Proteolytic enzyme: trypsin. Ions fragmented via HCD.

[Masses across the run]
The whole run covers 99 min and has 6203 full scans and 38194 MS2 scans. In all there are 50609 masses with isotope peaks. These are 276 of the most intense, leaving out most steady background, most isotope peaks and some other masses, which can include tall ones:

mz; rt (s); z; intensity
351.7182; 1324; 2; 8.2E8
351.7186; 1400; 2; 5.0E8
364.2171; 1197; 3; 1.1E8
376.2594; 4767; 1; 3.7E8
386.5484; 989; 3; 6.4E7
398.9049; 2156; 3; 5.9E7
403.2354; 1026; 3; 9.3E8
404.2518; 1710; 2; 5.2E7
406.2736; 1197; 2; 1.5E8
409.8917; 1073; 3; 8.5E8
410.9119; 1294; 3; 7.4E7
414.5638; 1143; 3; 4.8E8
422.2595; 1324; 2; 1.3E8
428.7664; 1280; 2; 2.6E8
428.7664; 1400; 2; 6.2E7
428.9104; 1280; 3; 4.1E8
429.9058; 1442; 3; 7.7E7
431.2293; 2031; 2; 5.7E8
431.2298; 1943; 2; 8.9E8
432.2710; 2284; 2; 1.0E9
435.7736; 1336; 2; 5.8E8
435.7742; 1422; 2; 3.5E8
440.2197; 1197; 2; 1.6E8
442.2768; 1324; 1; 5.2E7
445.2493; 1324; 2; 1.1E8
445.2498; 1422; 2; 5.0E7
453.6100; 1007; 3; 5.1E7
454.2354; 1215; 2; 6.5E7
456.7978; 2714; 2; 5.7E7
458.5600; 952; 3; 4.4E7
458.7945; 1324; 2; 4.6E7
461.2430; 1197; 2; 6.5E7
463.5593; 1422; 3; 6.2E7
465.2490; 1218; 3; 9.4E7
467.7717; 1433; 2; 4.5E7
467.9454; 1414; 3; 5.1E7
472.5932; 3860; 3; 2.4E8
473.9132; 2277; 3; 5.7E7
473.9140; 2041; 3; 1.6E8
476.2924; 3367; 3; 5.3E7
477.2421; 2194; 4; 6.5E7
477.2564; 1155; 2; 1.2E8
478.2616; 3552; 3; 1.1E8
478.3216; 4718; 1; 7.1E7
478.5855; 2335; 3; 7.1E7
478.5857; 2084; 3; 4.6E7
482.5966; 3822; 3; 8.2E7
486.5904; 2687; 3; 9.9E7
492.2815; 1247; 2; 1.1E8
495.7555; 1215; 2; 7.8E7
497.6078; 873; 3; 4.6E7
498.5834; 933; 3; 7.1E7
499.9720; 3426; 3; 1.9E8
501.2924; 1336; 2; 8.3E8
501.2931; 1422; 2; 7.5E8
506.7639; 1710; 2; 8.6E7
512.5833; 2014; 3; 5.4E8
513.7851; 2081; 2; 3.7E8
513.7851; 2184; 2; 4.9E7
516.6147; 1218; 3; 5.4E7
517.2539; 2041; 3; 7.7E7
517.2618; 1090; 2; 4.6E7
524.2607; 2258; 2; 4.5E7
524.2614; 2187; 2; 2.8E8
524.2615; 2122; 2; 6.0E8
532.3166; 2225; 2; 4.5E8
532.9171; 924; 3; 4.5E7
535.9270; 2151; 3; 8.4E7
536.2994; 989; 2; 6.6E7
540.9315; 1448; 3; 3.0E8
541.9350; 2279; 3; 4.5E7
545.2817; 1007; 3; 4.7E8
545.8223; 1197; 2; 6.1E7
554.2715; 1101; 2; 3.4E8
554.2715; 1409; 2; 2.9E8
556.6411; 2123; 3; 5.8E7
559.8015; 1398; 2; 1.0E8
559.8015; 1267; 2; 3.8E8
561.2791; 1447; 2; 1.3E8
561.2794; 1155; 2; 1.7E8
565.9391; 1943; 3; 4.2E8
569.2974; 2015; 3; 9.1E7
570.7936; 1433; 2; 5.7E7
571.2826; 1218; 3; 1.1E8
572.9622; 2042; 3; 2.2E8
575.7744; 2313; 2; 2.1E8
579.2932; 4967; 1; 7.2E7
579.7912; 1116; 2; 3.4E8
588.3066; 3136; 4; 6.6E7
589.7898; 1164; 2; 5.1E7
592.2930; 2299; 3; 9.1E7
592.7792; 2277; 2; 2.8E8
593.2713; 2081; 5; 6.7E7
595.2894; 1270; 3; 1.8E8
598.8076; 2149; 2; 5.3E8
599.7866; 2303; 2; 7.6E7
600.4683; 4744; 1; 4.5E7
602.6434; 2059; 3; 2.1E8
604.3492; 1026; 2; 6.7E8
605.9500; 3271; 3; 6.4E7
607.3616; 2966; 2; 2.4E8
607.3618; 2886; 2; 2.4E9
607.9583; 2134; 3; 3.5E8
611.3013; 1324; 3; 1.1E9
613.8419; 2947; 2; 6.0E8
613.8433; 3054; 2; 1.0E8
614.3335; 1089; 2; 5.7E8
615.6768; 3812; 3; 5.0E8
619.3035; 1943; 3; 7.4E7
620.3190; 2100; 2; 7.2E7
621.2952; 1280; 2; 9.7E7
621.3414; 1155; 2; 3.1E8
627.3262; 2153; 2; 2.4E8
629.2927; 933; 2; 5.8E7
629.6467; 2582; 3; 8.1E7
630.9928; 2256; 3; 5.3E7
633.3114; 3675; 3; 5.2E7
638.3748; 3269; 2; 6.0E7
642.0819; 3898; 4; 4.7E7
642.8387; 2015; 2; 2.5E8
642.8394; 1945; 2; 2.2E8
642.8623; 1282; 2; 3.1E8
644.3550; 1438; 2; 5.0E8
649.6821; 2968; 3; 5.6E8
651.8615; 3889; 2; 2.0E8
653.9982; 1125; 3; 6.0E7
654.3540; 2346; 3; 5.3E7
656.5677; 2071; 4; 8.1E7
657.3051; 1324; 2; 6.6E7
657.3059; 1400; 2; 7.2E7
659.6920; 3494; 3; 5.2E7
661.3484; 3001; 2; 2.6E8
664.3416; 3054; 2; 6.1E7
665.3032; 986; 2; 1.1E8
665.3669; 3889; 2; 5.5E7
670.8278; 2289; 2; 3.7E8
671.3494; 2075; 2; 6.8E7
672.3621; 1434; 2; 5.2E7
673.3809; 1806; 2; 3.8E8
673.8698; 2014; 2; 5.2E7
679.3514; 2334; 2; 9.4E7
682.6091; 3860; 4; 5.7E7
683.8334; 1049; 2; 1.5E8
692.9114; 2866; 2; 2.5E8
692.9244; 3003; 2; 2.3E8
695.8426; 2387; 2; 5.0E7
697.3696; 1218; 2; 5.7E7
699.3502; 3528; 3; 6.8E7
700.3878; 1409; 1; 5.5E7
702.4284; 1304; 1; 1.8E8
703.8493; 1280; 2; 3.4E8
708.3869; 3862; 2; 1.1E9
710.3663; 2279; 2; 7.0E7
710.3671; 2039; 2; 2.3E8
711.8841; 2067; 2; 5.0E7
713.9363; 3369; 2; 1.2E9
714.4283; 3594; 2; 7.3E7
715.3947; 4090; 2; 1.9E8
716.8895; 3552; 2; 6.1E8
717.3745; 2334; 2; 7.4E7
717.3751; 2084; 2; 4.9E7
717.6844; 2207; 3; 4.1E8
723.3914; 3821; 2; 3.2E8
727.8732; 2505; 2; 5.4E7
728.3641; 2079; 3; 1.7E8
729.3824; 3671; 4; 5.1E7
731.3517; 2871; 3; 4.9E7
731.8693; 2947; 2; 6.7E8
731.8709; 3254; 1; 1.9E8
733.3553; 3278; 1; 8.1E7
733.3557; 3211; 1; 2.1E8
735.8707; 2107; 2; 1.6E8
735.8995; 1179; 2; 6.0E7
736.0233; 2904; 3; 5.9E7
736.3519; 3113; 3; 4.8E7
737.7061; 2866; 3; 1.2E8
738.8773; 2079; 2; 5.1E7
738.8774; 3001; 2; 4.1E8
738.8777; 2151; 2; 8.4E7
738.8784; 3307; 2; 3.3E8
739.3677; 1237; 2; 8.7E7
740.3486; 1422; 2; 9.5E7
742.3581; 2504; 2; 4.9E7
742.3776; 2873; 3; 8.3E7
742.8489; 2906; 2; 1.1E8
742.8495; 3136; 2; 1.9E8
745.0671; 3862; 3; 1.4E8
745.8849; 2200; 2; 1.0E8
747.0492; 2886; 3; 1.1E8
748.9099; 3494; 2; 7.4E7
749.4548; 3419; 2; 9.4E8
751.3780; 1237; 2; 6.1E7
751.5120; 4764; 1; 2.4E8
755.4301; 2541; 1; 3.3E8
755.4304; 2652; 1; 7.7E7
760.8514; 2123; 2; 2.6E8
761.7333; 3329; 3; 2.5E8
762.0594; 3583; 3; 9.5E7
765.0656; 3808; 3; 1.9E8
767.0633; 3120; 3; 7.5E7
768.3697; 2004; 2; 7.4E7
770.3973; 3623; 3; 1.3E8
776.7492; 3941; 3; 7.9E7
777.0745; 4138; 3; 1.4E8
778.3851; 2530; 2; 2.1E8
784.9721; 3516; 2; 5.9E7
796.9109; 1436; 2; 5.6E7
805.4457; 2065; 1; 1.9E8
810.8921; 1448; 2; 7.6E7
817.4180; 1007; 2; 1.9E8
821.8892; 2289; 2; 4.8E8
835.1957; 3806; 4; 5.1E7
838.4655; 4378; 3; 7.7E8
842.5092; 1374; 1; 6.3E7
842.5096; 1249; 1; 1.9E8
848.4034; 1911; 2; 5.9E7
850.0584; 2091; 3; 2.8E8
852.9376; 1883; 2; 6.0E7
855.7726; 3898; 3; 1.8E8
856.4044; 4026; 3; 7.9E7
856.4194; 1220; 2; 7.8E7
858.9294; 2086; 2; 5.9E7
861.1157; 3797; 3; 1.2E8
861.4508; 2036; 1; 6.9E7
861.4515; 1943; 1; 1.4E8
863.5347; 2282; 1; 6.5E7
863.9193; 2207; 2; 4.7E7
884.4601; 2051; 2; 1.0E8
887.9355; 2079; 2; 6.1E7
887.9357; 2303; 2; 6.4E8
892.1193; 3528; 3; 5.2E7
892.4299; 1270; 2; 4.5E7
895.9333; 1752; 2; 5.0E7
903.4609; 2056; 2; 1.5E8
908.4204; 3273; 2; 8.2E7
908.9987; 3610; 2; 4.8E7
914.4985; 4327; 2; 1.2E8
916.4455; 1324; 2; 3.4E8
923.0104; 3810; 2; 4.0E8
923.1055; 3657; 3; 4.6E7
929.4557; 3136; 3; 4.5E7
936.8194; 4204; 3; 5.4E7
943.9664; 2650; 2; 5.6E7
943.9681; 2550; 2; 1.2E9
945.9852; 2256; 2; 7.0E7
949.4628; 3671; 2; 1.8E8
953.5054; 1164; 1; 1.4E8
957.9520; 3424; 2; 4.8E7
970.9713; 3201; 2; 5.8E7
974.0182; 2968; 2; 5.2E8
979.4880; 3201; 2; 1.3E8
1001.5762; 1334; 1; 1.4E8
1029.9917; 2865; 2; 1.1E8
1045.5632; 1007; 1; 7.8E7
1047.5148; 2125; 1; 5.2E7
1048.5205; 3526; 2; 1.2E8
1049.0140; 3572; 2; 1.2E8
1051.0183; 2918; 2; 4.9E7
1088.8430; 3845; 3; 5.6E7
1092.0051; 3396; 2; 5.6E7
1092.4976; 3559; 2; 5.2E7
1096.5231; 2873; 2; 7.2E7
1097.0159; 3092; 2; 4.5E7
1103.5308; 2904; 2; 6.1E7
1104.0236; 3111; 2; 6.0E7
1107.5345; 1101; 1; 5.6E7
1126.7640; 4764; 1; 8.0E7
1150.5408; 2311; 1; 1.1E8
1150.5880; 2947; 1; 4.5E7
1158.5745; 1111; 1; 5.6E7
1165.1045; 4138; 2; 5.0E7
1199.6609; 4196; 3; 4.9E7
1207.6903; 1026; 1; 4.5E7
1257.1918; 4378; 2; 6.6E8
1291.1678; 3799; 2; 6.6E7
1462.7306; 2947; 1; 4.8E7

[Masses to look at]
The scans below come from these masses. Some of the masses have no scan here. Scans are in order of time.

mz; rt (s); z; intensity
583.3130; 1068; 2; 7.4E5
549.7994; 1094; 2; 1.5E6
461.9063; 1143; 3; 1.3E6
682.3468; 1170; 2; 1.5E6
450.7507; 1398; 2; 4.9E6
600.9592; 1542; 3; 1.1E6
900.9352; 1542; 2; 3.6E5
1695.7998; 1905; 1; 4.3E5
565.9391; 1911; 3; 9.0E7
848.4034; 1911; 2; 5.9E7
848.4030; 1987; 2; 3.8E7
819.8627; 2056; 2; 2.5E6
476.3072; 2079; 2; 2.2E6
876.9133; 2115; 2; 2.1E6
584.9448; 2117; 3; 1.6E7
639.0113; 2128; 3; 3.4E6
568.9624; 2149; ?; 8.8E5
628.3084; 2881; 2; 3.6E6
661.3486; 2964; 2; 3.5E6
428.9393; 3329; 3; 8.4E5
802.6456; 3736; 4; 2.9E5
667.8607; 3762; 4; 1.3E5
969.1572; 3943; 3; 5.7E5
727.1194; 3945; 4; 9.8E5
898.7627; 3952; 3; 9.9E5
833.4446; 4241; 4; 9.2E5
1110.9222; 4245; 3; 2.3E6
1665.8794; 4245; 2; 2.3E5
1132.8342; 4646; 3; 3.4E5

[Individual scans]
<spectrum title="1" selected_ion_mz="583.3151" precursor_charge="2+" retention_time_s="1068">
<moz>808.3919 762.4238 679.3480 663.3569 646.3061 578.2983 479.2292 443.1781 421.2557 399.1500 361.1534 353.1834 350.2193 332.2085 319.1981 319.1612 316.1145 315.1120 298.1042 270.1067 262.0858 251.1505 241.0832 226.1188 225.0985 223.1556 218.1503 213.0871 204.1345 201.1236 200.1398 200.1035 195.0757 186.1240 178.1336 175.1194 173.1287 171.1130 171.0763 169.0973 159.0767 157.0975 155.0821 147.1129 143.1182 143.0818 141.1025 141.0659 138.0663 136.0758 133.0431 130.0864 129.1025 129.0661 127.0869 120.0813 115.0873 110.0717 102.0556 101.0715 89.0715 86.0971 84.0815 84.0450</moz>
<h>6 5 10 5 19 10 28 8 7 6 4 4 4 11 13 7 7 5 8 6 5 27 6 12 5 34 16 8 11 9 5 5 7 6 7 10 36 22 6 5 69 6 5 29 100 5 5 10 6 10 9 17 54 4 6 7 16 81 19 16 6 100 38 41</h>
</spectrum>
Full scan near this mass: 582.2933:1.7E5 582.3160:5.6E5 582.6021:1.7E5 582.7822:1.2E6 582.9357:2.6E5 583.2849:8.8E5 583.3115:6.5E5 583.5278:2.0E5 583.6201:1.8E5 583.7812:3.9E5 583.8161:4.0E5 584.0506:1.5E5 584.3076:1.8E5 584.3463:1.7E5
Peptide matches:
1) HLVAVPTEDGK: very high
Explained peaks: 84.0450 is immonium E-H2O, 84.0815 is immonium K-NH3, 86.0971 is immonium L/I, 102.0556 is immonium E, 110.0717 is immonium H, 129.1025 is y1-H2O, 130.0864 is y1-NH3, 147.1129 is y1, 186.1240 is y2-H2O, 204.1345 is y2, 223.1556 is a2, 251.1505 is b2, 319.1612 is y3, 332.2085 is b3-H2O, 350.2193 is b3, 421.2557 is b4, 443.1781 is int(PTED), 646.3061 is y6

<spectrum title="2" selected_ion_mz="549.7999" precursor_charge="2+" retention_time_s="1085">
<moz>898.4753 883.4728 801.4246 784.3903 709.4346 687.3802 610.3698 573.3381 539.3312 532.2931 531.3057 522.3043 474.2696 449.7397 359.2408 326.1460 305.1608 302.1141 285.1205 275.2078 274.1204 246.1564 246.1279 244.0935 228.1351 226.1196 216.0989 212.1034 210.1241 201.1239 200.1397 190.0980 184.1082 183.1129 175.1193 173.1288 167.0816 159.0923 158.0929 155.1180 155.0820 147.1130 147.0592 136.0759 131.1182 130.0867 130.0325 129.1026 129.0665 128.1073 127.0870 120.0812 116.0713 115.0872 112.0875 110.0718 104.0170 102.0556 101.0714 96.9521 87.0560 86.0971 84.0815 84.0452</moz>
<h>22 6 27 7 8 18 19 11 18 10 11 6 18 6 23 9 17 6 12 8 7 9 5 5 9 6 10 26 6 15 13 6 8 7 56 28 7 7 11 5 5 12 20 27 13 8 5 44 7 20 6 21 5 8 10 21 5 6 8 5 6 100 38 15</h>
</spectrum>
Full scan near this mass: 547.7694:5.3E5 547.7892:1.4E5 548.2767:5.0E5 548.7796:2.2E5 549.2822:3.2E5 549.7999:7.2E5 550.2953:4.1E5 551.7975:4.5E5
Peptide matches:
1) VTPNNVDIAR: very high
Explained peaks: 86.0971 is immonium L/I, 87.0560 is immonium N, 112.0875 is immonium R-NH3, 158.0929 is y1-NH3, 173.1288 is a2, 175.1193 is y1, 183.1129 is b2-H2O, 201.1239 is b2, 246.1564 is y2, 326.1460 is int(PNN), 359.2408 is y3, 449.7397 is y8++, 474.2696 is y4, 573.3381 is y5, 687.3802 is y6, 784.3903 is y7-NH3, 801.4246 is y7, 898.4753 is y8

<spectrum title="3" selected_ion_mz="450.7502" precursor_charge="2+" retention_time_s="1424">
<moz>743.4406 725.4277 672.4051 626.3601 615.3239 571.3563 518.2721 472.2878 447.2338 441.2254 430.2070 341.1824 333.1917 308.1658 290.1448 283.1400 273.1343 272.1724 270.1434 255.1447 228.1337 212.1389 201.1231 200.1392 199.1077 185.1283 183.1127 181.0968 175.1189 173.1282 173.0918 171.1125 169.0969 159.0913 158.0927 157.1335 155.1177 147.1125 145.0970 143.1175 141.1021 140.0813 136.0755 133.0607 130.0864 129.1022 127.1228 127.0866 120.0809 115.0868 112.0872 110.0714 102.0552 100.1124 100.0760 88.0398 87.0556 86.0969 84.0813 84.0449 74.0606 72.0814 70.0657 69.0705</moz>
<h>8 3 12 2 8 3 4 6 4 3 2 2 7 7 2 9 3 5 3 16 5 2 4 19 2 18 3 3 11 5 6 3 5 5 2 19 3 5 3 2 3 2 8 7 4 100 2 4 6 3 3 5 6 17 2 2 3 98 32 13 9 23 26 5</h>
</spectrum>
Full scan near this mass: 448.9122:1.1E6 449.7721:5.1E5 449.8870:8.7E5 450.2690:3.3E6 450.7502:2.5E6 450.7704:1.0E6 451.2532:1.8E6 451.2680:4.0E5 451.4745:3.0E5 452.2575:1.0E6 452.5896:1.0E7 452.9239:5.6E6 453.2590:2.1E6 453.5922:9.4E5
Peptide matches:
1) IATPANWK: very high
Explained peaks: 70.0657 is immonium P, 74.0606 is immonium T, 84.0813 is immonium K-NH3, 86.0969 is immonium L/I, 87.0556 is immonium N, 129.1022 is y1-H2O, 130.0864 is y1-NH3, 147.1125 is y1, 157.1335 is a2, 159.0913 is immonium W, 185.1283 is b2, 270.1434 is int(ATP), 283.1400 is int(PAN), 308.1658 is y5++, 333.1917 is y2, 341.1824 is int(ATPA), 430.2070 is y3-NH3, 447.2338 is y3, 518.2721 is y4, 615.3239 is y5

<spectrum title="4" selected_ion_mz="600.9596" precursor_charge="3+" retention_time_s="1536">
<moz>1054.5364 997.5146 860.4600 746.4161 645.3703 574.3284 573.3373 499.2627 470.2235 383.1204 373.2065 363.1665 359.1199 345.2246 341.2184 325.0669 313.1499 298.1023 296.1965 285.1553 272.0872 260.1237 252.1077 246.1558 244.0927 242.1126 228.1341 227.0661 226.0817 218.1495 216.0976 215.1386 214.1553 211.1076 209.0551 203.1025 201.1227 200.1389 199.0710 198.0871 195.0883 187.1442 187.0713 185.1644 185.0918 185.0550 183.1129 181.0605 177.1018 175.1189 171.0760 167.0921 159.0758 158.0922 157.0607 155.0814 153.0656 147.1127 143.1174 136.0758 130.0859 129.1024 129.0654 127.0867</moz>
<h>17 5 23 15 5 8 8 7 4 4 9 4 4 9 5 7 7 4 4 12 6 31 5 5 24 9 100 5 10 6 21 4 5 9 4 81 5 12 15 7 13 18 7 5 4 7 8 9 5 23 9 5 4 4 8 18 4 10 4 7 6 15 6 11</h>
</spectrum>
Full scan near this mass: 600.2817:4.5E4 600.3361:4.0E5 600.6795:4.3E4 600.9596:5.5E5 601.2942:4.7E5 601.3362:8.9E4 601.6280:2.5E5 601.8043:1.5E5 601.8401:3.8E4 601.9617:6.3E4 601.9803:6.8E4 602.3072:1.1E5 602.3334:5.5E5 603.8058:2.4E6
Peptide matches:
1) NEDAGFIGHNTATNIAR: very high
Explained peaks: 158.0922 is y1-NH3, 175.1189 is y1, 216.0976 is a2, 226.0817 is b2-H2O, 227.0661 is b2-NH3, 244.0927 is b2, 246.1558 is y2, 359.1199 is b3, 499.2627 is y9++, 574.3284 is y5, 645.3703 is y6, 746.4161 is y7, 860.4600 is y8, 997.5146 is y9, 1054.5364 is y10

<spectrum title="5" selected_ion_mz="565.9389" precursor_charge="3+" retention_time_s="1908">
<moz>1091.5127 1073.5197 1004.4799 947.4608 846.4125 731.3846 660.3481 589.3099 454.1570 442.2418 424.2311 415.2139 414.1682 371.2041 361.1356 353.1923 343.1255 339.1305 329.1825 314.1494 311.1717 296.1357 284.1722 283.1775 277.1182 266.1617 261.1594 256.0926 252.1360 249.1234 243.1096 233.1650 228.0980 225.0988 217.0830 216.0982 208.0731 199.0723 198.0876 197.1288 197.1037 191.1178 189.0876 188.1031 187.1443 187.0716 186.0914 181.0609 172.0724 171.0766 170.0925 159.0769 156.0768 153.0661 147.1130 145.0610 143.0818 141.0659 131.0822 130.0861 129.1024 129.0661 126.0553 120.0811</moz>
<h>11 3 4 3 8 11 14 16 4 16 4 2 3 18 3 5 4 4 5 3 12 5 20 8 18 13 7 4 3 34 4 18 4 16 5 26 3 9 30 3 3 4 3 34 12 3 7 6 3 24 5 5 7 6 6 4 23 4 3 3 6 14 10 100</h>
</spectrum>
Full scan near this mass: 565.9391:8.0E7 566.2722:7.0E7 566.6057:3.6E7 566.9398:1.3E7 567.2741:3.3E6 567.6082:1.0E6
Peptide matches:
1) NTIFESGTDAAFASHK: very high
Explained peaks: 120.0811 is immonium F, 129.1024 is y1-H2O, 130.0861 is y1-NH3, 131.0822 is int(GT-CO), 141.0659 is int(GT-H2O), 143.0818 is int(AA), 145.0610 is int(SG), 147.1130 is y1, 159.0769 is int(GT), 187.0716 is int(DA), 188.1031 is a2, 189.0876 is int(ES-CO), 197.1037 is int(SH-CO), 198.0876 is b2-H2O, 199.0723 is b2-NH3, 216.0982 is b2, 217.0830 is int(ES), 225.0988 is int(SH), 233.1650 is int(IF-CO), 249.1234 is int(FE-CO), 261.1594 is int(IF), 266.1617 is y2-H2O, 277.1182 is int(FE), 284.1722 is y2, 296.1357 is int(ASH), 311.1717 is b3-H2O, 329.1825 is b3, 353.1923 is y3-H2O, 361.1356 is int(SGTD), 371.2041 is y3, 424.2311 is y4-H2O, 442.2418 is y4, 589.3099 is y5, 660.3481 is y6, 731.3846 is y7, 846.4125 is y8, 947.4608 is y9, 1004.4799 is y10, 1091.5127 is y11

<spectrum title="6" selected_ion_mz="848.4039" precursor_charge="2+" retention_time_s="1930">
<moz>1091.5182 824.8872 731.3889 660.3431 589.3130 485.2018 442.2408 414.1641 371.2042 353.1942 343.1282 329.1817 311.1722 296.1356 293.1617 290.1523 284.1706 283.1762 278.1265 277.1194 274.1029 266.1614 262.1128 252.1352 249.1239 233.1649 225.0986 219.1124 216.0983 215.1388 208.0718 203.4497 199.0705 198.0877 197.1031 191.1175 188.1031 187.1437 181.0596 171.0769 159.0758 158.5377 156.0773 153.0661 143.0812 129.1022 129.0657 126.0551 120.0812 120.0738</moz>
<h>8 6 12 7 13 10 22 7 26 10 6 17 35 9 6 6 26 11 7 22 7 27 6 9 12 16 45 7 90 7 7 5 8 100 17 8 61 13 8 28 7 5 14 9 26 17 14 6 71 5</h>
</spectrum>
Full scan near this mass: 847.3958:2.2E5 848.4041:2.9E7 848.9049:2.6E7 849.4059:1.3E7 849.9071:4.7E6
The same neutral mass as scan 5, at another charge and at about the same time. Shared peaks include scan 5's b3, y2, y3, y4, y5, y6, y7 and y11.
Peptide matches:
1) NTIFESGTDAAFASHK: very high
Explained peaks: 120.0812 is immonium F, 129.1022 is y1-H2O, 143.0812 is int(AA), 159.0758 is int(GT), 187.1437 is int(TI-CO), 188.1031 is a2, 191.1175 is int(AF-CO), 197.1031 is int(SH-CO), 198.0877 is b2-H2O, 199.0705 is b2-NH3, 215.1388 is int(TI), 216.0983 is b2, 219.1124 is int(AF), 225.0986 is int(SH), 249.1239 is int(FE-CO), 266.1614 is y2-H2O, 274.1029 is int(ESG), 277.1194 is int(FE), 278.1265 is int(ASH-H2O), 284.1706 is y2, 290.1523 is int(AAF), 296.1356 is int(ASH), 311.1722 is b3-H2O, 329.1817 is b3, 353.1942 is y3-H2O, 371.2042 is y3, 442.2408 is y4, 589.3130 is y5, 660.3431 is y6, 731.3889 is y7, 1091.5182 is y11

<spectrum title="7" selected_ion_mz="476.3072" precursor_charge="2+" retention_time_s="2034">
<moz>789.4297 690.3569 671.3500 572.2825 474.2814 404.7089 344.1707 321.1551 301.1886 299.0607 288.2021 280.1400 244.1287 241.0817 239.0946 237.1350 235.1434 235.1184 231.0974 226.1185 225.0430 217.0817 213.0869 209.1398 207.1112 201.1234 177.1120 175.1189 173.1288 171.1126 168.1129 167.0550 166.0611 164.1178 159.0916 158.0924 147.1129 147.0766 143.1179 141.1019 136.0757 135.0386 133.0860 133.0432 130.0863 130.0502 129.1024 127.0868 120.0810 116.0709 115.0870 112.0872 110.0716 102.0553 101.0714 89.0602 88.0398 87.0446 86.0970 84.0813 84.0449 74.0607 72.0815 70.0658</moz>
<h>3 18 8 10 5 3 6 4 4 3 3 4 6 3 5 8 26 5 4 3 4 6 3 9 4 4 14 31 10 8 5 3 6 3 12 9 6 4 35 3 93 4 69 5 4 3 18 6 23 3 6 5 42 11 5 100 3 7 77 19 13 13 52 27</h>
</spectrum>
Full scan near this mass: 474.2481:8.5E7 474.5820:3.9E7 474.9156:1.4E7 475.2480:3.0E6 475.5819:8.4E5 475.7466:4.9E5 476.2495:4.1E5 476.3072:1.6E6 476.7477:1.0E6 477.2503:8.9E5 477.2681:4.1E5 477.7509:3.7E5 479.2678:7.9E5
Peptide matches:
1) KATIILHR: very low
2) KATLLIHR: very low
The I/L forms fit the peaks equally well.
Explained peaks for the first candidate: 74.0607 is immonium T, 84.0813 is immonium K-NH3, 86.0970 is immonium L/I, 110.0716 is immonium H, 112.0872 is immonium R-NH3, 158.0924 is y1-NH3, 175.1189 is y1, 301.1886 is b3

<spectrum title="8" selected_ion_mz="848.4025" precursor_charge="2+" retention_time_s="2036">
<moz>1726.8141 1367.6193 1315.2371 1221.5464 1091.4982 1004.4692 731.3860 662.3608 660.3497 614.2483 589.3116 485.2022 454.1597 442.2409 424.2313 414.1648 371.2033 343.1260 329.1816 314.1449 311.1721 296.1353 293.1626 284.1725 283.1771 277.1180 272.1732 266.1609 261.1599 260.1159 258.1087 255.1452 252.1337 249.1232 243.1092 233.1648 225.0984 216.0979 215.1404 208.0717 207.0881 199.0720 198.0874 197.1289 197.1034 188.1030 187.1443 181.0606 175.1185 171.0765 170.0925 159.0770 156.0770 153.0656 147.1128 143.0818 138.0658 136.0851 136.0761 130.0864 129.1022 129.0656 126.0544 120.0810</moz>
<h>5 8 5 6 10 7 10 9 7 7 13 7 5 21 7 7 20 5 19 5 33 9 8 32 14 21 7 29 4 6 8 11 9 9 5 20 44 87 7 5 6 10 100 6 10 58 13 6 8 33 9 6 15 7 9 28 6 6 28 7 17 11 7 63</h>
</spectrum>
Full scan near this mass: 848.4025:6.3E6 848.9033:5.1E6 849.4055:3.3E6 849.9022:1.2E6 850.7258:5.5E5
Same precursor as scan 6, but 2 min later. Recurring here: that scan's b3, y2, y3, y4, y5, y6, y7 and y11.
Peptide matches:
1) NTIFESGTDAAFASHK: very high
Explained peaks: 120.0810 is immonium F, 129.1022 is y1-H2O, 130.0864 is y1-NH3, 143.0818 is int(AA), 147.1128 is y1, 159.0770 is int(GT), 187.1443 is int(TI-CO), 188.1030 is a2, 197.1034 is int(SH-CO), 197.1289 is int(TI-H2O), 198.0874 is b2-H2O, 199.0720 is b2-NH3, 207.0881 is int(SH-H2O), 215.1404 is int(TI), 216.0979 is b2, 225.0984 is int(SH), 233.1648 is int(IF-CO), 249.1232 is int(FE-CO), 258.1087 is int(DAA), 261.1599 is int(IF), 266.1609 is y2-H2O, 277.1180 is int(FE), 284.1725 is y2, 296.1353 is int(ASH), 311.1721 is b3-H2O, 329.1816 is b3, 371.2033 is y3, 424.2313 is y4-H2O, 442.2409 is y4, 589.3116 is y5, 660.3497 is y6, 731.3860 is y7, 1004.4692 is y10, 1091.4982 is y11, 1367.6193 is y13

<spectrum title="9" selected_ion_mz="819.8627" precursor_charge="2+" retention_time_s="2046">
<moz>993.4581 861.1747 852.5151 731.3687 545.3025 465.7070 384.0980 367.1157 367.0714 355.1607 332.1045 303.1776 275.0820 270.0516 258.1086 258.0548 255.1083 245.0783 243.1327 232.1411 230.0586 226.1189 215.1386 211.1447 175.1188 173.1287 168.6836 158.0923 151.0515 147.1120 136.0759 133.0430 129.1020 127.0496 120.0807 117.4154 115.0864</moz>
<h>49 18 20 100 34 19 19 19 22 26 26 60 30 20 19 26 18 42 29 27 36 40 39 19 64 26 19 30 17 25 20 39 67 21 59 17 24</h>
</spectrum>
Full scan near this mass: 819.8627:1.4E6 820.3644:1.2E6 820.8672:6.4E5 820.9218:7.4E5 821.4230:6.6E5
Peptide matches:
1) C(cam)NGNTVFDGELEAGR: very high
Explained peaks: 120.0807 is immonium F, 133.0430 is a1, 158.0923 is y1-NH3, 175.1188 is y1, 215.1386 is int(EL-CO), 232.1411 is y2, 243.1327 is int(EL), 258.0548 is b2-NH3, 258.1086 is int(EAG), 275.0820 is b2, 303.1776 is y3, 332.1045 is b3, 545.3025 is y5, 731.3687 is y7, 993.4581 is y9

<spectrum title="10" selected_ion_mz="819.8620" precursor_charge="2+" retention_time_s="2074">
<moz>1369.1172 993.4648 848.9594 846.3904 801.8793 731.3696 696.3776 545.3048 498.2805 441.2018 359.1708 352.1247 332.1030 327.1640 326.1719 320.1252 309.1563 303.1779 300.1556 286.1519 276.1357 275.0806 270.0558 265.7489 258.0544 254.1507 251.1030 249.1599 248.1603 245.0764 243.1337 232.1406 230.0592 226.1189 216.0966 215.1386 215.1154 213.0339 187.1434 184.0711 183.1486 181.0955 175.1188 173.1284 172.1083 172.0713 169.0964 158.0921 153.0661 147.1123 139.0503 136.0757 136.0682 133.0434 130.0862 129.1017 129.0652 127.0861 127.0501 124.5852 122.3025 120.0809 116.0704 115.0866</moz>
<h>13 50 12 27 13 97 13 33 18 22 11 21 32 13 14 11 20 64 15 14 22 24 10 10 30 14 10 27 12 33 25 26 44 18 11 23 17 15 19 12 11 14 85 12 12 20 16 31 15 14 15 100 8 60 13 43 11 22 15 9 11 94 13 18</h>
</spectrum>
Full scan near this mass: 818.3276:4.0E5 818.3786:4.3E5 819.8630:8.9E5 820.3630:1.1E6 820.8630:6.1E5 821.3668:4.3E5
Same precursor as scan 9 and at about the same time. Recurring here: scan 9's b2, b3, y1, y2, y3, y5, y7 and y9.
Peptide matches:
1) C(cam)NGNTVFDGELEAGR: very high
Explained peaks: 120.0809 is immonium F, 129.0652 is int(AG), 133.0434 is a1, 158.0921 is y1-NH3, 172.0713 is int(NG), 175.1188 is y1, 215.1154 is y2-NH3, 215.1386 is int(EL-CO), 216.0966 is int(NT), 232.1406 is y2, 243.1337 is int(EL), 258.0544 is b2-NH3, 275.0806 is b2, 286.1519 is y3-NH3, 300.1556 is int(GEL), 303.1779 is y3, 320.1252 is int(FDG), 332.1030 is b3, 545.3048 is y5, 731.3696 is y7, 846.3904 is y8, 993.4648 is y9

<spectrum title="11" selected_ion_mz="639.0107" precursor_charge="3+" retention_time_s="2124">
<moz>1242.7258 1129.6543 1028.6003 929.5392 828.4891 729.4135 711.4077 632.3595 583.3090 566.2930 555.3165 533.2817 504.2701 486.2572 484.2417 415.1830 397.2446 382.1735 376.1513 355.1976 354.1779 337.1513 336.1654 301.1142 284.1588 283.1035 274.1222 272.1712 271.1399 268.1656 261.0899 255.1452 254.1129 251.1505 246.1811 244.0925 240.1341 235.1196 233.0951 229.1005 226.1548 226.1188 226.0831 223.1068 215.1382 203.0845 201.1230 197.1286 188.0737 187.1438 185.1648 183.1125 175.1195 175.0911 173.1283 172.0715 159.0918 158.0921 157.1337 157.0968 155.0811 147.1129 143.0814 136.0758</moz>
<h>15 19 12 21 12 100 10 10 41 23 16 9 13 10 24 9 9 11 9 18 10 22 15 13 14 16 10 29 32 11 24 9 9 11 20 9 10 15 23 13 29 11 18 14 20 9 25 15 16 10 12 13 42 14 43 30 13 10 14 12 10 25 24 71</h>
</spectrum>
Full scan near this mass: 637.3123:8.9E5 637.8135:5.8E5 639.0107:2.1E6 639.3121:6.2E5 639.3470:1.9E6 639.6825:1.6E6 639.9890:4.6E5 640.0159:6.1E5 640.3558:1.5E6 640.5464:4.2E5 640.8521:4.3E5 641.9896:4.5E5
Peptide matches:
1) AAMENGVLTVTVPKEEVK: very high
Explained peaks: 143.0814 is b2, 147.1129 is y1, 246.1811 is y2, 271.1399 is int(NGV), 274.1222 is b3, 283.1035 is int(ENG-H2O), 301.1142 is int(ENG), 355.1976 is int(PKE), 397.2446 is int(VTVP), 484.2417 is int(PKEE), 486.2572 is y4-H2O, 504.2701 is y4, 583.3090 is int(PKEEV), 632.3595 is y5, 711.4077 is y6-H2O, 729.4135 is y6, 828.4891 is y7, 929.5392 is y8, 1028.6003 is y9, 1129.6543 is y10, 1242.7258 is y11

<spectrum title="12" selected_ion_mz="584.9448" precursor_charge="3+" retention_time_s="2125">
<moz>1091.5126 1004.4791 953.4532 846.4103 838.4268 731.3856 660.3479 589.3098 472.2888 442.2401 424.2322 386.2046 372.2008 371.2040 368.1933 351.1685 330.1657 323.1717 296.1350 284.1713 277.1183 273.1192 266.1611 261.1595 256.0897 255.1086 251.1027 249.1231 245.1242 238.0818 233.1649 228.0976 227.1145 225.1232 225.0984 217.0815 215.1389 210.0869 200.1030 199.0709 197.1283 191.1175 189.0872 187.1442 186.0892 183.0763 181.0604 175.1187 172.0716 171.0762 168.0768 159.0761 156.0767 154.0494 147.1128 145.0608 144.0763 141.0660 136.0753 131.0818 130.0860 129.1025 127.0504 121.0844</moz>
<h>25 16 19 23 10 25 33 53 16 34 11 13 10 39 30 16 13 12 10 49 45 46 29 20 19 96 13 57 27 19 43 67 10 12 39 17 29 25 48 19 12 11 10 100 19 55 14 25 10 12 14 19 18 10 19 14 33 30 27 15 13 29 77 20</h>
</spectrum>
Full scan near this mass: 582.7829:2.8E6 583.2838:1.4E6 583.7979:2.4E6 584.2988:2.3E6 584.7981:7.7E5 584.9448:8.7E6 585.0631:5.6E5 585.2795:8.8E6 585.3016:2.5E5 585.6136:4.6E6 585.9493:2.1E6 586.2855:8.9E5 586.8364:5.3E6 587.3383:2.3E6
Relative to scan 5, the neutral mass is about 57.02 Da heavier. Recurring here: that scan's y3, y4, y5, y6, y7, y8, y10 and y11. Shifted by that mass: that scan's b2 to 273.1192, b3 to 386.2046.
Peptide matches:
1) (cam)-NTIFESGTDAAFASHK: high
Explained peaks: 129.1025 is y1-H2O, 130.0860 is y1-NH3, 144.0763 is a1, 147.1128 is y1, 172.0716 is b1, 245.1242 is a2, 255.1086 is b2-H2O, 256.0897 is b2-NH3, 266.1611 is y2-H2O, 273.1192 is b2, 284.1713 is y2, 296.1350 is int(ASH), 368.1933 is b3-H2O, 371.2040 is y3, 386.2046 is b3, 424.2322 is y4-H2O, 442.2401 is y4, 589.3098 is y5, 660.3479 is y6, 731.3856 is y7, 846.4103 is y8, 1004.4791 is y10, 1091.5126 is y11

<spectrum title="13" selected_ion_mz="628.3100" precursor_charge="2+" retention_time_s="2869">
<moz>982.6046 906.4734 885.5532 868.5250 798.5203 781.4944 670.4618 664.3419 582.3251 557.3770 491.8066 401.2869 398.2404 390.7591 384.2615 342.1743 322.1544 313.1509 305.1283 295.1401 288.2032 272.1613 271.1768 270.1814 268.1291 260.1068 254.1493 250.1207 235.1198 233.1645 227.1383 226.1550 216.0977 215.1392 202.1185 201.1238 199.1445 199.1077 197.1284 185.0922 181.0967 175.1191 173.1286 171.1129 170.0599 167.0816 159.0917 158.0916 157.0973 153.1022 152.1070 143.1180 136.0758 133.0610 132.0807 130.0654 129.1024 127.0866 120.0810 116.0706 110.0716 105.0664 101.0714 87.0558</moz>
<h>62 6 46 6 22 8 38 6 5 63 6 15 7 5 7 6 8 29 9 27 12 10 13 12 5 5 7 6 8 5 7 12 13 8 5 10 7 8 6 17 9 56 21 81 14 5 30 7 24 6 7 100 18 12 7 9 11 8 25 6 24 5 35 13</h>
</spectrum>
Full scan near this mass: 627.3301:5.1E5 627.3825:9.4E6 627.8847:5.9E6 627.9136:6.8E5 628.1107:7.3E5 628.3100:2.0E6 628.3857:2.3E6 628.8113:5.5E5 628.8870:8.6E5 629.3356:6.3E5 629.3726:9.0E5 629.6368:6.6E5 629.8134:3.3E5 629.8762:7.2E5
Peptide matches:
1) WYEIASFPSR: moderate
Explained peaks: 120.0810 is immonium F, 136.0758 is immonium Y, 158.0916 is y1-NH3, 159.0917 is immonium W, 175.1191 is y1, 322.1544 is a2, 342.1743 is y3-NH3, 664.3419 is y6, 906.4734 is y8

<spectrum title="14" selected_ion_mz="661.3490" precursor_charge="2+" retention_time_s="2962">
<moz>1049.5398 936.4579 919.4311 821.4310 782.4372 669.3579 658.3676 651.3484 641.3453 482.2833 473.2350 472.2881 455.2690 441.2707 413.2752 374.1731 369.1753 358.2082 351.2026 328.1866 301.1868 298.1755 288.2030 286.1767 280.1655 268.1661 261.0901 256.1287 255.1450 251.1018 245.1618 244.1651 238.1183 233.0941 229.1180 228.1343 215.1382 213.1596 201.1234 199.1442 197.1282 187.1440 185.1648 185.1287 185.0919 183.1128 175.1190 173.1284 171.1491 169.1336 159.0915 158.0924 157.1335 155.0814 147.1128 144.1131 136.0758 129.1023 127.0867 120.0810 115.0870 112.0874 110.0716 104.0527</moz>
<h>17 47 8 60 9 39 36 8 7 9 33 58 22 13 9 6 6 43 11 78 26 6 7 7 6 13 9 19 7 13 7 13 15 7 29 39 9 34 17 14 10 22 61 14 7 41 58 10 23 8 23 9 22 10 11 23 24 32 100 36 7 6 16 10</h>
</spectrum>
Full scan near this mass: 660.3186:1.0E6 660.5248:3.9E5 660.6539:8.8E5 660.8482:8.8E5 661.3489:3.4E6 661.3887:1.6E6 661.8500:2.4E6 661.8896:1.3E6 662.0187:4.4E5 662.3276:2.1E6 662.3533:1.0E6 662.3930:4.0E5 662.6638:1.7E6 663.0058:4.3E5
Peptide matches:
1) LATVNVYSYYK at M+1: very low
2) VVMELFADATPK at M+1: very low
More than one sequence is compatible with the scan.
Explained peaks for the first candidate: 129.1023 is y1-H2O, 136.0758 is immonium Y, 147.1128 is y1, 157.1335 is a2, 185.1287 is b2, 268.1661 is b3-H2O, 286.1767 is b3, 473.2350 is y3, 919.4311 is y7-NH3, 936.4579 is y7

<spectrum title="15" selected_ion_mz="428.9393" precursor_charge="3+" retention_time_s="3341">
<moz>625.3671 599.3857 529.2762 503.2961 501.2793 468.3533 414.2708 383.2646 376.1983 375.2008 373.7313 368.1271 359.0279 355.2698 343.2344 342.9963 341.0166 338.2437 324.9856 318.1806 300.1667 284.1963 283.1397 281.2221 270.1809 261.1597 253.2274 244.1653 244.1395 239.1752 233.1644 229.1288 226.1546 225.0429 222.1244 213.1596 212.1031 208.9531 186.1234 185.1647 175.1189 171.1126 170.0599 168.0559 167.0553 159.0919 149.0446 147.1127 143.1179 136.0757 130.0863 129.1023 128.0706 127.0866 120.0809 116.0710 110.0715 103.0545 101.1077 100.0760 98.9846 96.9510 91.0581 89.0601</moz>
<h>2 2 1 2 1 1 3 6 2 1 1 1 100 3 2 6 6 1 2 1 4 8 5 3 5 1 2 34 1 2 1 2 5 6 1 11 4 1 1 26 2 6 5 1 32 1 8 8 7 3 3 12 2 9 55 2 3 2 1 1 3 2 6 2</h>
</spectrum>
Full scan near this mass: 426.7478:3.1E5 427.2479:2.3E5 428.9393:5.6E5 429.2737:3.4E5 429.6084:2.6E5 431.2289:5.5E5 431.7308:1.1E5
Peptide matches: no reliable match

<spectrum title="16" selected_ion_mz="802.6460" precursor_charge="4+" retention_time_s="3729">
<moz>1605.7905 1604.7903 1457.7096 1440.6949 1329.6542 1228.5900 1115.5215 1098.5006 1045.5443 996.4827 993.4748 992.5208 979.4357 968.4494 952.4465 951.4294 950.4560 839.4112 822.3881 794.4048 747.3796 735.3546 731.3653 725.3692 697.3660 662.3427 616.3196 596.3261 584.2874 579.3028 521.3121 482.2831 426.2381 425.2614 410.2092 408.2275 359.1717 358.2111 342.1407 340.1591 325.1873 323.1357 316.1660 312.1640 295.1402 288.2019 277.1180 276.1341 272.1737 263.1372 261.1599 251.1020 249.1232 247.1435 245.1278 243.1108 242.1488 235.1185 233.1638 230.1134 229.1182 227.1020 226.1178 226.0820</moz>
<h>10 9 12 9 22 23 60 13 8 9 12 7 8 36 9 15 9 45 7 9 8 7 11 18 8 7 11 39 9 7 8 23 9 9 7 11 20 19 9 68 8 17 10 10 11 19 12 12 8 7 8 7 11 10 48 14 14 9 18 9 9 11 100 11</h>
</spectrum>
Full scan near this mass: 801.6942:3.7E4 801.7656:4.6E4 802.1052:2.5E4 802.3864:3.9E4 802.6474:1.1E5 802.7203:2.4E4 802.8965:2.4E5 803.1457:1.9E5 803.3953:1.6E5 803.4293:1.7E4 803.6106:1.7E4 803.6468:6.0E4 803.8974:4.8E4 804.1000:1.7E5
Peptide matches:
1) SDPQNPFIFKSNK(succ)FQTLFENENGHIR: very low
2) SDPQNPFIFK(succ)SNKFQTLFENENGHIR: very low
The fragments leave the site open.
Explained peaks for the first candidate: 288.2019 is y2, 340.1591 is int(PQN), 358.2111 is int(PFI), 359.1717 is int(NPF), 408.2275 is int(FIF), 410.2092 is y10+++, 425.2614 is y3, 482.2831 is y4, 579.3028 is y5-NH3, 584.2874 is b14+++, 596.3261 is y5, 697.3660 is int(PQNPFI), 725.3692 is y6, 747.3796 is b18+++, 822.3881 is y7-NH3, 839.4112 is y7, 951.4294 is y8-NH3, 968.4494 is y8, 1098.5006 is y9-NH3, 1115.5215 is y9, 1329.6542 is y11, 1440.6949 is y12-NH3, 1457.7096 is y12, 1604.7903 is y13, 1605.7905 is y13 isotope

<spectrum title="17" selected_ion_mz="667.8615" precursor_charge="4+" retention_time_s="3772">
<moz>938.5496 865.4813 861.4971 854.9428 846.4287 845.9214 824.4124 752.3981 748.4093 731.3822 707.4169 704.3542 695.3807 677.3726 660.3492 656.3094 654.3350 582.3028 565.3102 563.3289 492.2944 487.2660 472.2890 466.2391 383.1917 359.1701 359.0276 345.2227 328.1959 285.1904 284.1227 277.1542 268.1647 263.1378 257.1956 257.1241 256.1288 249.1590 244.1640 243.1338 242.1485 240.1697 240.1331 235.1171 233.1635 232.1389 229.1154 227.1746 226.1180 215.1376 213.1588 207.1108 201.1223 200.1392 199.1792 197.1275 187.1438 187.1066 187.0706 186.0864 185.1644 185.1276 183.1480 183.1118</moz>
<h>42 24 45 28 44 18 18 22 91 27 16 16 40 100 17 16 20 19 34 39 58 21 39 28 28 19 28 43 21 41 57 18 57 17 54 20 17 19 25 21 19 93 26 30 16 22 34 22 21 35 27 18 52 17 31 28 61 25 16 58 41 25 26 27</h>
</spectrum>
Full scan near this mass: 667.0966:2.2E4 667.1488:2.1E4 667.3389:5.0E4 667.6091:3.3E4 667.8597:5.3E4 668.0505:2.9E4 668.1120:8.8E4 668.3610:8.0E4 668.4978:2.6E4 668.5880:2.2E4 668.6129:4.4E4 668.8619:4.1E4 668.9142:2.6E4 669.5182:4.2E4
Peptide matches:
1) AAVSHVQQVFRATPSEVLANAFGLR: high
Explained peaks: 242.1485 is b3, 257.1241 is int(ANA), 328.1959 is y3-NH3, 345.2227 is y3, 466.2391 is b5, 492.2944 is y4, 563.3289 is y5, 565.3102 is b6, 660.3492 is y6-NH3, 677.3726 is y6, 731.3822 is y7-NH3, 748.4093 is y7, 845.9214 is b16-H2O++, 846.4287 is b16-NH3++, 854.9428 is b16++, 861.4971 is y8

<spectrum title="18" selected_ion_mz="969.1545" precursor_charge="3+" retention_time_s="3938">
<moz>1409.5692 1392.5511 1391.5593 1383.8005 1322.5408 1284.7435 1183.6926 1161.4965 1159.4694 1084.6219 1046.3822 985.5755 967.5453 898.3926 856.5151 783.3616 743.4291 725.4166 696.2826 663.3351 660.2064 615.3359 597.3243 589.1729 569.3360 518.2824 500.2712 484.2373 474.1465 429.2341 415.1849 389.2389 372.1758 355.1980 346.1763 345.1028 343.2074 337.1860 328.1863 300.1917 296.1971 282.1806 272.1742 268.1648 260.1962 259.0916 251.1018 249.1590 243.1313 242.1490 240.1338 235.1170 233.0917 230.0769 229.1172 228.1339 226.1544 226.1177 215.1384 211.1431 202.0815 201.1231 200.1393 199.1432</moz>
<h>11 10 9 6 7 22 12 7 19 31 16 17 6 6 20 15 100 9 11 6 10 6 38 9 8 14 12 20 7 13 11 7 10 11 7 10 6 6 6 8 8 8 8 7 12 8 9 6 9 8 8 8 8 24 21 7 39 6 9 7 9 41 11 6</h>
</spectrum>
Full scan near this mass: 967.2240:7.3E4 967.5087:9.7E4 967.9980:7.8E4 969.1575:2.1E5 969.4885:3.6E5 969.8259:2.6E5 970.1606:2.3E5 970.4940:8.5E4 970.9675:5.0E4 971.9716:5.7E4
Peptide matches:
1) NDDEDAKEELYSLVTVVEIPKEELK: very high
Explained peaks: 199.1432 is int(VV), 200.1393 is int(AK), 201.1231 is int(SL), 202.0815 is a2, 211.1431 is int(IP), 215.1384 is int(EL-CO), 226.1544 is int(PK), 229.1172 is int(VE), 230.0769 is b2, 233.0917 is int(YS-H2O), 243.1313 is int(EL), 251.1018 is int(YS), 259.0916 is int(EE), 260.1962 is y2, 282.1806 is int(SLV-H2O), 300.1917 is int(SLV), 328.1863 is int(VVE), 337.1860 is int(PKE-H2O), 345.1028 is b3, 355.1980 is int(PKE), 372.1758 is int(EEL), 389.2389 is y3, 429.2341 is int(TVVE), 474.1465 is b4, 484.2373 is int(PKEE), 500.2712 is y4-H2O, 518.2824 is y4, 589.1729 is b5, 597.3243 is int(PKEEL), 660.2064 is b6, 696.2826 is b12-H2O++, 725.4166 is y6-H2O, 743.4291 is y6, 856.5151 is y7, 967.5453 is y8-H2O, 1046.3822 is b9, 1084.6219 is y9, 1159.4694 is b10, 1183.6926 is y10, 1284.7435 is y11, 1322.5408 is b11, 1383.8005 is y12, 1391.5593 is b12-H2O, 1392.5511 is b12-NH3, 1409.5692 is b12

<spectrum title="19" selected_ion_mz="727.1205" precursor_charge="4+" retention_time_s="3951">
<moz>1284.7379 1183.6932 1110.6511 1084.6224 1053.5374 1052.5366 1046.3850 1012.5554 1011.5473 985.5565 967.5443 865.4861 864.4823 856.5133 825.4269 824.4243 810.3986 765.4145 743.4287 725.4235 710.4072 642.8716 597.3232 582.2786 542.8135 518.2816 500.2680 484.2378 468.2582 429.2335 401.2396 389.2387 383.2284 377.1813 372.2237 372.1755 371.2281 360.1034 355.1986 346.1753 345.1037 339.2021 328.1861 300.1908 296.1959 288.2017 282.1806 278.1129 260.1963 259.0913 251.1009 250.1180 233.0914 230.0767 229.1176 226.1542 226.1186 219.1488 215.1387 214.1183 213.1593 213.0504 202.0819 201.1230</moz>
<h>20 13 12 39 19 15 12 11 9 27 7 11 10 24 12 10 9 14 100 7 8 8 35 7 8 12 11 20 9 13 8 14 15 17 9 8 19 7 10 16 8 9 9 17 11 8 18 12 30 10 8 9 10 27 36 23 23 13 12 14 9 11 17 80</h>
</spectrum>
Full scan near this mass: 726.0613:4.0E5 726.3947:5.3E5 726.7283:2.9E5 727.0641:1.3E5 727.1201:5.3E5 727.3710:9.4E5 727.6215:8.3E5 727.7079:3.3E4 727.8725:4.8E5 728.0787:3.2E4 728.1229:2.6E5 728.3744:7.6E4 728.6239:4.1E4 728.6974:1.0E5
Same neutral mass as scan 18, in a different charge state and at about the same time. Shared peaks include scan 18's y2, y3, y4, y6, y7, y9, y10 and y11.
Peptide matches:
1) NDDEDAKEELYSLVTVVEIPKEELK: very high
Explained peaks: 201.1230 is int(SL), 202.0819 is a2, 213.0504 is b2-NH3, 213.1593 is int(LV), 226.1542 is int(PK), 229.1176 is int(VE), 230.0767 is b2, 233.0914 is int(YS-H2O), 251.1009 is int(YS), 259.0913 is int(EE), 260.1963 is y2, 282.1806 is int(SLV-H2O), 300.1908 is int(SLV), 328.1861 is int(VVE), 345.1037 is b3, 355.1986 is int(PKE), 360.1034 is int(DDE), 371.2281 is y3-H2O, 372.1755 is int(EEL), 389.2387 is y3, 401.2396 is int(SLVT), 429.2335 is int(TVVE), 484.2378 is int(PKEE), 500.2680 is y4-H2O, 518.2816 is y4, 542.8135 is y9++, 597.3232 is int(PKEEL), 642.8716 is y11++, 725.4235 is y6-H2O, 743.4287 is y6, 856.5133 is y7, 865.4861 is y15-NH3++, 967.5443 is y8-H2O, 985.5565 is y8, 1046.3850 is b9, 1084.6224 is y9, 1183.6932 is y10, 1284.7379 is y11
Further peaks fit a co-eluting peptide: KNPQLQDLDIFVNYVEIK, 3+, precursor 726.06. Ions: 468.2582 is b4, 765.4145 is y6, 824.4243 is b7, 864.4823 is y7, 1011.5473 is y8, 1052.5366 is b9

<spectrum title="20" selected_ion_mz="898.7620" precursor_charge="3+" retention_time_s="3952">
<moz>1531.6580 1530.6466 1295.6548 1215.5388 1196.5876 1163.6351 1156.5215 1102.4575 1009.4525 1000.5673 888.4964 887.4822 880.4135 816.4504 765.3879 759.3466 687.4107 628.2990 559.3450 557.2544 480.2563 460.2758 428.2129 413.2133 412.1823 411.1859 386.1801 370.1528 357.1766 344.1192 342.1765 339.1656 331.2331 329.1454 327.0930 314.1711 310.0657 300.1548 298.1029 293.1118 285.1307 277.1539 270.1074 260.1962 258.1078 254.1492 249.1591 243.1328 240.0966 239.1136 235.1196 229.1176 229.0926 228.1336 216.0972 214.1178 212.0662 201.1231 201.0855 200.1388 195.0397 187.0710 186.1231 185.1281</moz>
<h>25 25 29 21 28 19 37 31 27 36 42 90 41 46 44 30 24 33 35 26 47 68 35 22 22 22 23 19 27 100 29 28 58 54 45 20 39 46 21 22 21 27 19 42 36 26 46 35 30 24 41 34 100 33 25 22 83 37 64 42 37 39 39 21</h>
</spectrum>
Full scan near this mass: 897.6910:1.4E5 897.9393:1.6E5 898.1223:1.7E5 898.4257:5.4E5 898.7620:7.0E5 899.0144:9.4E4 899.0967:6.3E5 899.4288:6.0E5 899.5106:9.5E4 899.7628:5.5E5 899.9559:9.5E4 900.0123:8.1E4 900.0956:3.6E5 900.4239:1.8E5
Peptide matches:
1) NNDLEMTHFIEGEYLAEQVEAIK at M+1: very high
Explained peaks: 212.0662 is b2-NH3, 229.0926 is b2, 260.1962 is y2, 300.1548 is int(IEG), 314.1711 is int(LAE), 327.0930 is b3-NH3, 329.1454 is int(AEQ), 331.2331 is y3, 339.1656 is int(EQV-H2O), 344.1192 is b3, 357.1766 is int(EQV), 370.1528 is int(MTH), 386.1801 is int(THF), 428.2129 is int(AEQV), 460.2758 is y4, 559.3450 is y5, 687.4107 is y6, 816.4504 is y7, 887.4822 is y8, 1000.5673 is y9, 1102.4575 is b9, 1163.6351 is y10, 1215.5388 is b10, 1530.6466 is b13, 1531.6580 is b13 isotope

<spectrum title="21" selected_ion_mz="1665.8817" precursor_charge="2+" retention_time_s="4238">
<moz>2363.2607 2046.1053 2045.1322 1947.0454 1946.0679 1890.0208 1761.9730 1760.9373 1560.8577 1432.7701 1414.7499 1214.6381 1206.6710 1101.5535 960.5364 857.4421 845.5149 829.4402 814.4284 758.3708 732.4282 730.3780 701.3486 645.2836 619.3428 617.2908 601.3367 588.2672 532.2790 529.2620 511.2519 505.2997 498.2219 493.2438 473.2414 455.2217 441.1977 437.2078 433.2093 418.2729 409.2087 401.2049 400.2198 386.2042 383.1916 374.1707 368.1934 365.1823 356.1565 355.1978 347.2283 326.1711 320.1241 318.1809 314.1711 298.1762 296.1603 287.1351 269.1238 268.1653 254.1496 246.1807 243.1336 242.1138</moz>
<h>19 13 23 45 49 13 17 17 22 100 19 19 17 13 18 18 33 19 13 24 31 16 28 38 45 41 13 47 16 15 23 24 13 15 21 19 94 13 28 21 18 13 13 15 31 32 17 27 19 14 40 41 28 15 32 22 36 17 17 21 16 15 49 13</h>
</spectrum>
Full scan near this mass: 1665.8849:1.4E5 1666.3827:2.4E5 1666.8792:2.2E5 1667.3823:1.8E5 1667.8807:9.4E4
Peptide matches:
1) ELASQPDIDGFLVGGASLKPEFVDIINSATVK: very high
Explained peaks: 243.1336 is b2, 246.1807 is y2, 269.1238 is int(ASQ-H2O), 287.1351 is int(ASQ), 296.1603 is b3-H2O, 314.1711 is b3, 318.1809 is int(GFL), 320.1241 is int(DGF), 326.1711 is int(PDI), 347.2283 is y3, 355.1978 is int(KPE), 374.1707 is int(PEF), 383.1916 is b4-H2O, 386.2042 is int(INSA), 400.2198 is int(LASQ), 401.2049 is b4, 418.2729 is y4, 433.2093 is int(IDGF), 441.1977 is int(PDID), 473.2414 is int(PEFV), 498.2219 is int(PDIDG), 505.2997 is y5, 511.2519 is b5-H2O, 529.2620 is b5, 588.2672 is int(PEFVD), 601.3367 is y6-H2O, 619.3428 is y6, 701.3486 is int(PEFVDI), 732.4282 is y7, 845.5149 is y8, 960.5364 is y9, 1206.6710 is y11, 1414.7499 is y13-H2O, 1432.7701 is y13, 1560.8577 is y14, 1946.0679 is y19, 2045.1322 is y20

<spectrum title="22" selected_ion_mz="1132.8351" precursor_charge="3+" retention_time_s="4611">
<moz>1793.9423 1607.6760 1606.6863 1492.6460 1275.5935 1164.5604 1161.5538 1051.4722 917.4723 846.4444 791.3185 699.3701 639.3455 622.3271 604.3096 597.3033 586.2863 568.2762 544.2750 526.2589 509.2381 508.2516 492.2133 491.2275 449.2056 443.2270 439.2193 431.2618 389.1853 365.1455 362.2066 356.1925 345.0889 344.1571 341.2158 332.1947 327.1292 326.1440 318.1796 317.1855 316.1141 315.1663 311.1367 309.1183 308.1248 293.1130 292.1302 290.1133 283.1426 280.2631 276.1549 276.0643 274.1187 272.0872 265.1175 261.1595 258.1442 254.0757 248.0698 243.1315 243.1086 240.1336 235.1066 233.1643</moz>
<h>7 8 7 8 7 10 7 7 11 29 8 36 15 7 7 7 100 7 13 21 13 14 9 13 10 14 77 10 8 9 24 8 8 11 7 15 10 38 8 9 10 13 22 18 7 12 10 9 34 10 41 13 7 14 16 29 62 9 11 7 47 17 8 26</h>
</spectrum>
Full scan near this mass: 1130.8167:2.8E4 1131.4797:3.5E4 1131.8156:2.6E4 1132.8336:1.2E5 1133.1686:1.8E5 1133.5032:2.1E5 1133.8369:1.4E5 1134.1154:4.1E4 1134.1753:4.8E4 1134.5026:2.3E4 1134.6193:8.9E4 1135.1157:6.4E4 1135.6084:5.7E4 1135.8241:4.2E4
Peptide matches:
1) SLNQTIFGSYGIDC(cam)SFDTDNDEAFIFYEK: high
Explained peaks: 233.1643 is int(IF-CO), 235.1066 is int(SF), 243.1086 is int(NQ), 248.0698 is int(C(cam)S), 258.1442 is y2-H2O, 261.1595 is int(IF), 265.1175 is int(YE-CO), 274.1187 is int(FGS-H2O), 276.0643 is int(DC(cam)), 276.1549 is y2, 283.1426 is int(FY-CO), 290.1133 is int(GSY-H2O), 292.1302 is int(FGS), 293.1130 is int(YE), 308.1248 is int(GSY), 311.1367 is int(FY), 315.1663 is b3, 316.1141 is int(DEA), 318.1796 is int(IFG), 326.1440 is int(NQT-H2O), 332.1947 is int(AFI), 344.1571 is int(NQT), 356.1925 is int(LNQ), 362.2066 is int(TIF), 365.1455 is int(GSYG), 439.2193 is y3, 443.2270 is b4, 449.2056 is int(YGID), 526.2589 is b5-H2O, 544.2750 is b5, 568.2762 is y4-H2O, 586.2863 is y4, 639.3455 is b6-H2O, 699.3701 is y5, 846.4444 is y6, 917.4723 is y7, 1161.5538 is y9, 1275.5935 is y10, 1606.6863 is y13, 1607.6760 is y13 isotope

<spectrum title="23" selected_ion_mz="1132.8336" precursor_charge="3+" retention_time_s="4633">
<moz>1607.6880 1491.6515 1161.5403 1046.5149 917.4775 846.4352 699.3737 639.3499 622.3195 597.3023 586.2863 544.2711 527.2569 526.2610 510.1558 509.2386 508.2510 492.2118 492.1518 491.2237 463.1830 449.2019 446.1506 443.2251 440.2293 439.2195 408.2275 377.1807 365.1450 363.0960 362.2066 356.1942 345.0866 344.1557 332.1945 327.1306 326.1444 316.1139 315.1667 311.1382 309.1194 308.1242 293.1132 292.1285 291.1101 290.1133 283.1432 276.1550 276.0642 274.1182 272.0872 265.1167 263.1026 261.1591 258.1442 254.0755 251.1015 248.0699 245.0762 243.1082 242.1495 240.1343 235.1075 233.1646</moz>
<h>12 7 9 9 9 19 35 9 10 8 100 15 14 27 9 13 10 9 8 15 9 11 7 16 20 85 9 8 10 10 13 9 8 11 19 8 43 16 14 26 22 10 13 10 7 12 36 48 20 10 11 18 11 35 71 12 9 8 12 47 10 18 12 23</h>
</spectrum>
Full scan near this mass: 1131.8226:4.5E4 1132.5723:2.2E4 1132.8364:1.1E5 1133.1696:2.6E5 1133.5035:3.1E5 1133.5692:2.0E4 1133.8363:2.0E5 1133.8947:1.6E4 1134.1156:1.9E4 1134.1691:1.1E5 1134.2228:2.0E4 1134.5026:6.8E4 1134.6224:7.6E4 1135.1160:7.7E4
Same precursor as scan 22 and at about the same time. Recurring here: scan 22's b5, y2, y3, y4, y5, y6, y7 and y9.
Peptide matches:
1) SLNQTIFGSYGIDC(cam)SFDTDNDEAFIFYEK: high
Explained peaks: 233.1646 is int(IF-CO), 235.1075 is int(SF), 243.1082 is int(NQ), 245.0762 is int(DE), 248.0699 is int(C(cam)S), 251.1015 is int(SY), 258.1442 is y2-H2O, 261.1591 is int(IF), 263.1026 is int(FD), 265.1167 is int(YE-CO), 274.1182 is int(FGS-H2O), 276.0642 is int(DC(cam)), 276.1550 is y2, 283.1432 is int(FY-CO), 290.1133 is int(GSY-H2O), 292.1285 is int(FGS), 293.1132 is int(YE), 308.1242 is int(GSY), 311.1382 is int(FY), 315.1667 is b3, 316.1139 is int(DEA), 326.1444 is int(NQT-H2O), 332.1945 is int(AFI), 344.1557 is int(NQT), 345.0866 is int(DC(cam)S-H2O), 356.1942 is int(LNQ), 362.2066 is int(TIF), 363.0960 is int(DC(cam)S), 365.1450 is int(GSYG), 408.2275 is int(FIF), 439.2195 is y3, 443.2251 is b4, 446.1506 is int(DTDN), 449.2019 is int(YGID), 463.1830 is int(DEAF), 526.2610 is b5-H2O, 544.2711 is b5, 586.2863 is y4, 639.3499 is b6-H2O, 699.3737 is y5, 846.4352 is y6, 917.4775 is y7, 1046.5149 is y8, 1161.5403 is y9, 1491.6515 is y12

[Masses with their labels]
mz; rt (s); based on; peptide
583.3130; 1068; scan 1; HLVAVPTEDGK
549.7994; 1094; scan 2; VTPNNVDIAR
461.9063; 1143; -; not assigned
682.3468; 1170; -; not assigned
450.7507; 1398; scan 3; IATPANWK
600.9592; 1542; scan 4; NEDAGFIGHNTATNIAR
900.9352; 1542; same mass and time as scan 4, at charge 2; NEDAGFIGHNTATNIAR
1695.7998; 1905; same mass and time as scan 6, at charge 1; NTIFESGTDAAFASHK
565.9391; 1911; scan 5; NTIFESGTDAAFASHK
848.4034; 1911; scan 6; NTIFESGTDAAFASHK
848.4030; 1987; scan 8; NTIFESGTDAAFASHK
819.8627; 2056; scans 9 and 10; C(cam)NGNTVFDGELEAGR
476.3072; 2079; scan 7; KATIILHR (only a guess)
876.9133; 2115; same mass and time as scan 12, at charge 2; (cam)-NTIFESGTDAAFASHK
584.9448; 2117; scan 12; (cam)-NTIFESGTDAAFASHK
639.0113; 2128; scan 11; AAMENGVLTVTVPKEEVK
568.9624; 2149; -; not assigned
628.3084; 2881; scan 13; WYEIASFPSR (uncertain)
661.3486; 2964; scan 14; LATVNVYSYYK at M+1 (only a guess)
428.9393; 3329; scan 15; not assigned
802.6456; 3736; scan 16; SDPQNPFIFKSNK(succ)FQTLFENENGHIR (only a guess)
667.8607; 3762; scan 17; AAVSHVQQVFRATPSEVLANAFGLR
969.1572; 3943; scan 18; NDDEDAKEELYSLVTVVEIPKEELK
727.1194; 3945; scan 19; NDDEDAKEELYSLVTVVEIPKEELK
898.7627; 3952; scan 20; NNDLEMTHFIEGEYLAEQVEAIK at M+1
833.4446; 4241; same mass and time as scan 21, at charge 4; ELASQPDIDGFLVGGASLKPEFVDIINSATVK
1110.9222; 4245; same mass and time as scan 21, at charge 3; ELASQPDIDGFLVGGASLKPEFVDIINSATVK
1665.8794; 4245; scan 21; ELASQPDIDGFLVGGASLKPEFVDIINSATVK
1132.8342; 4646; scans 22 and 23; SLNQTIFGSYGIDC(cam)SFDTDNDEAFIFYEK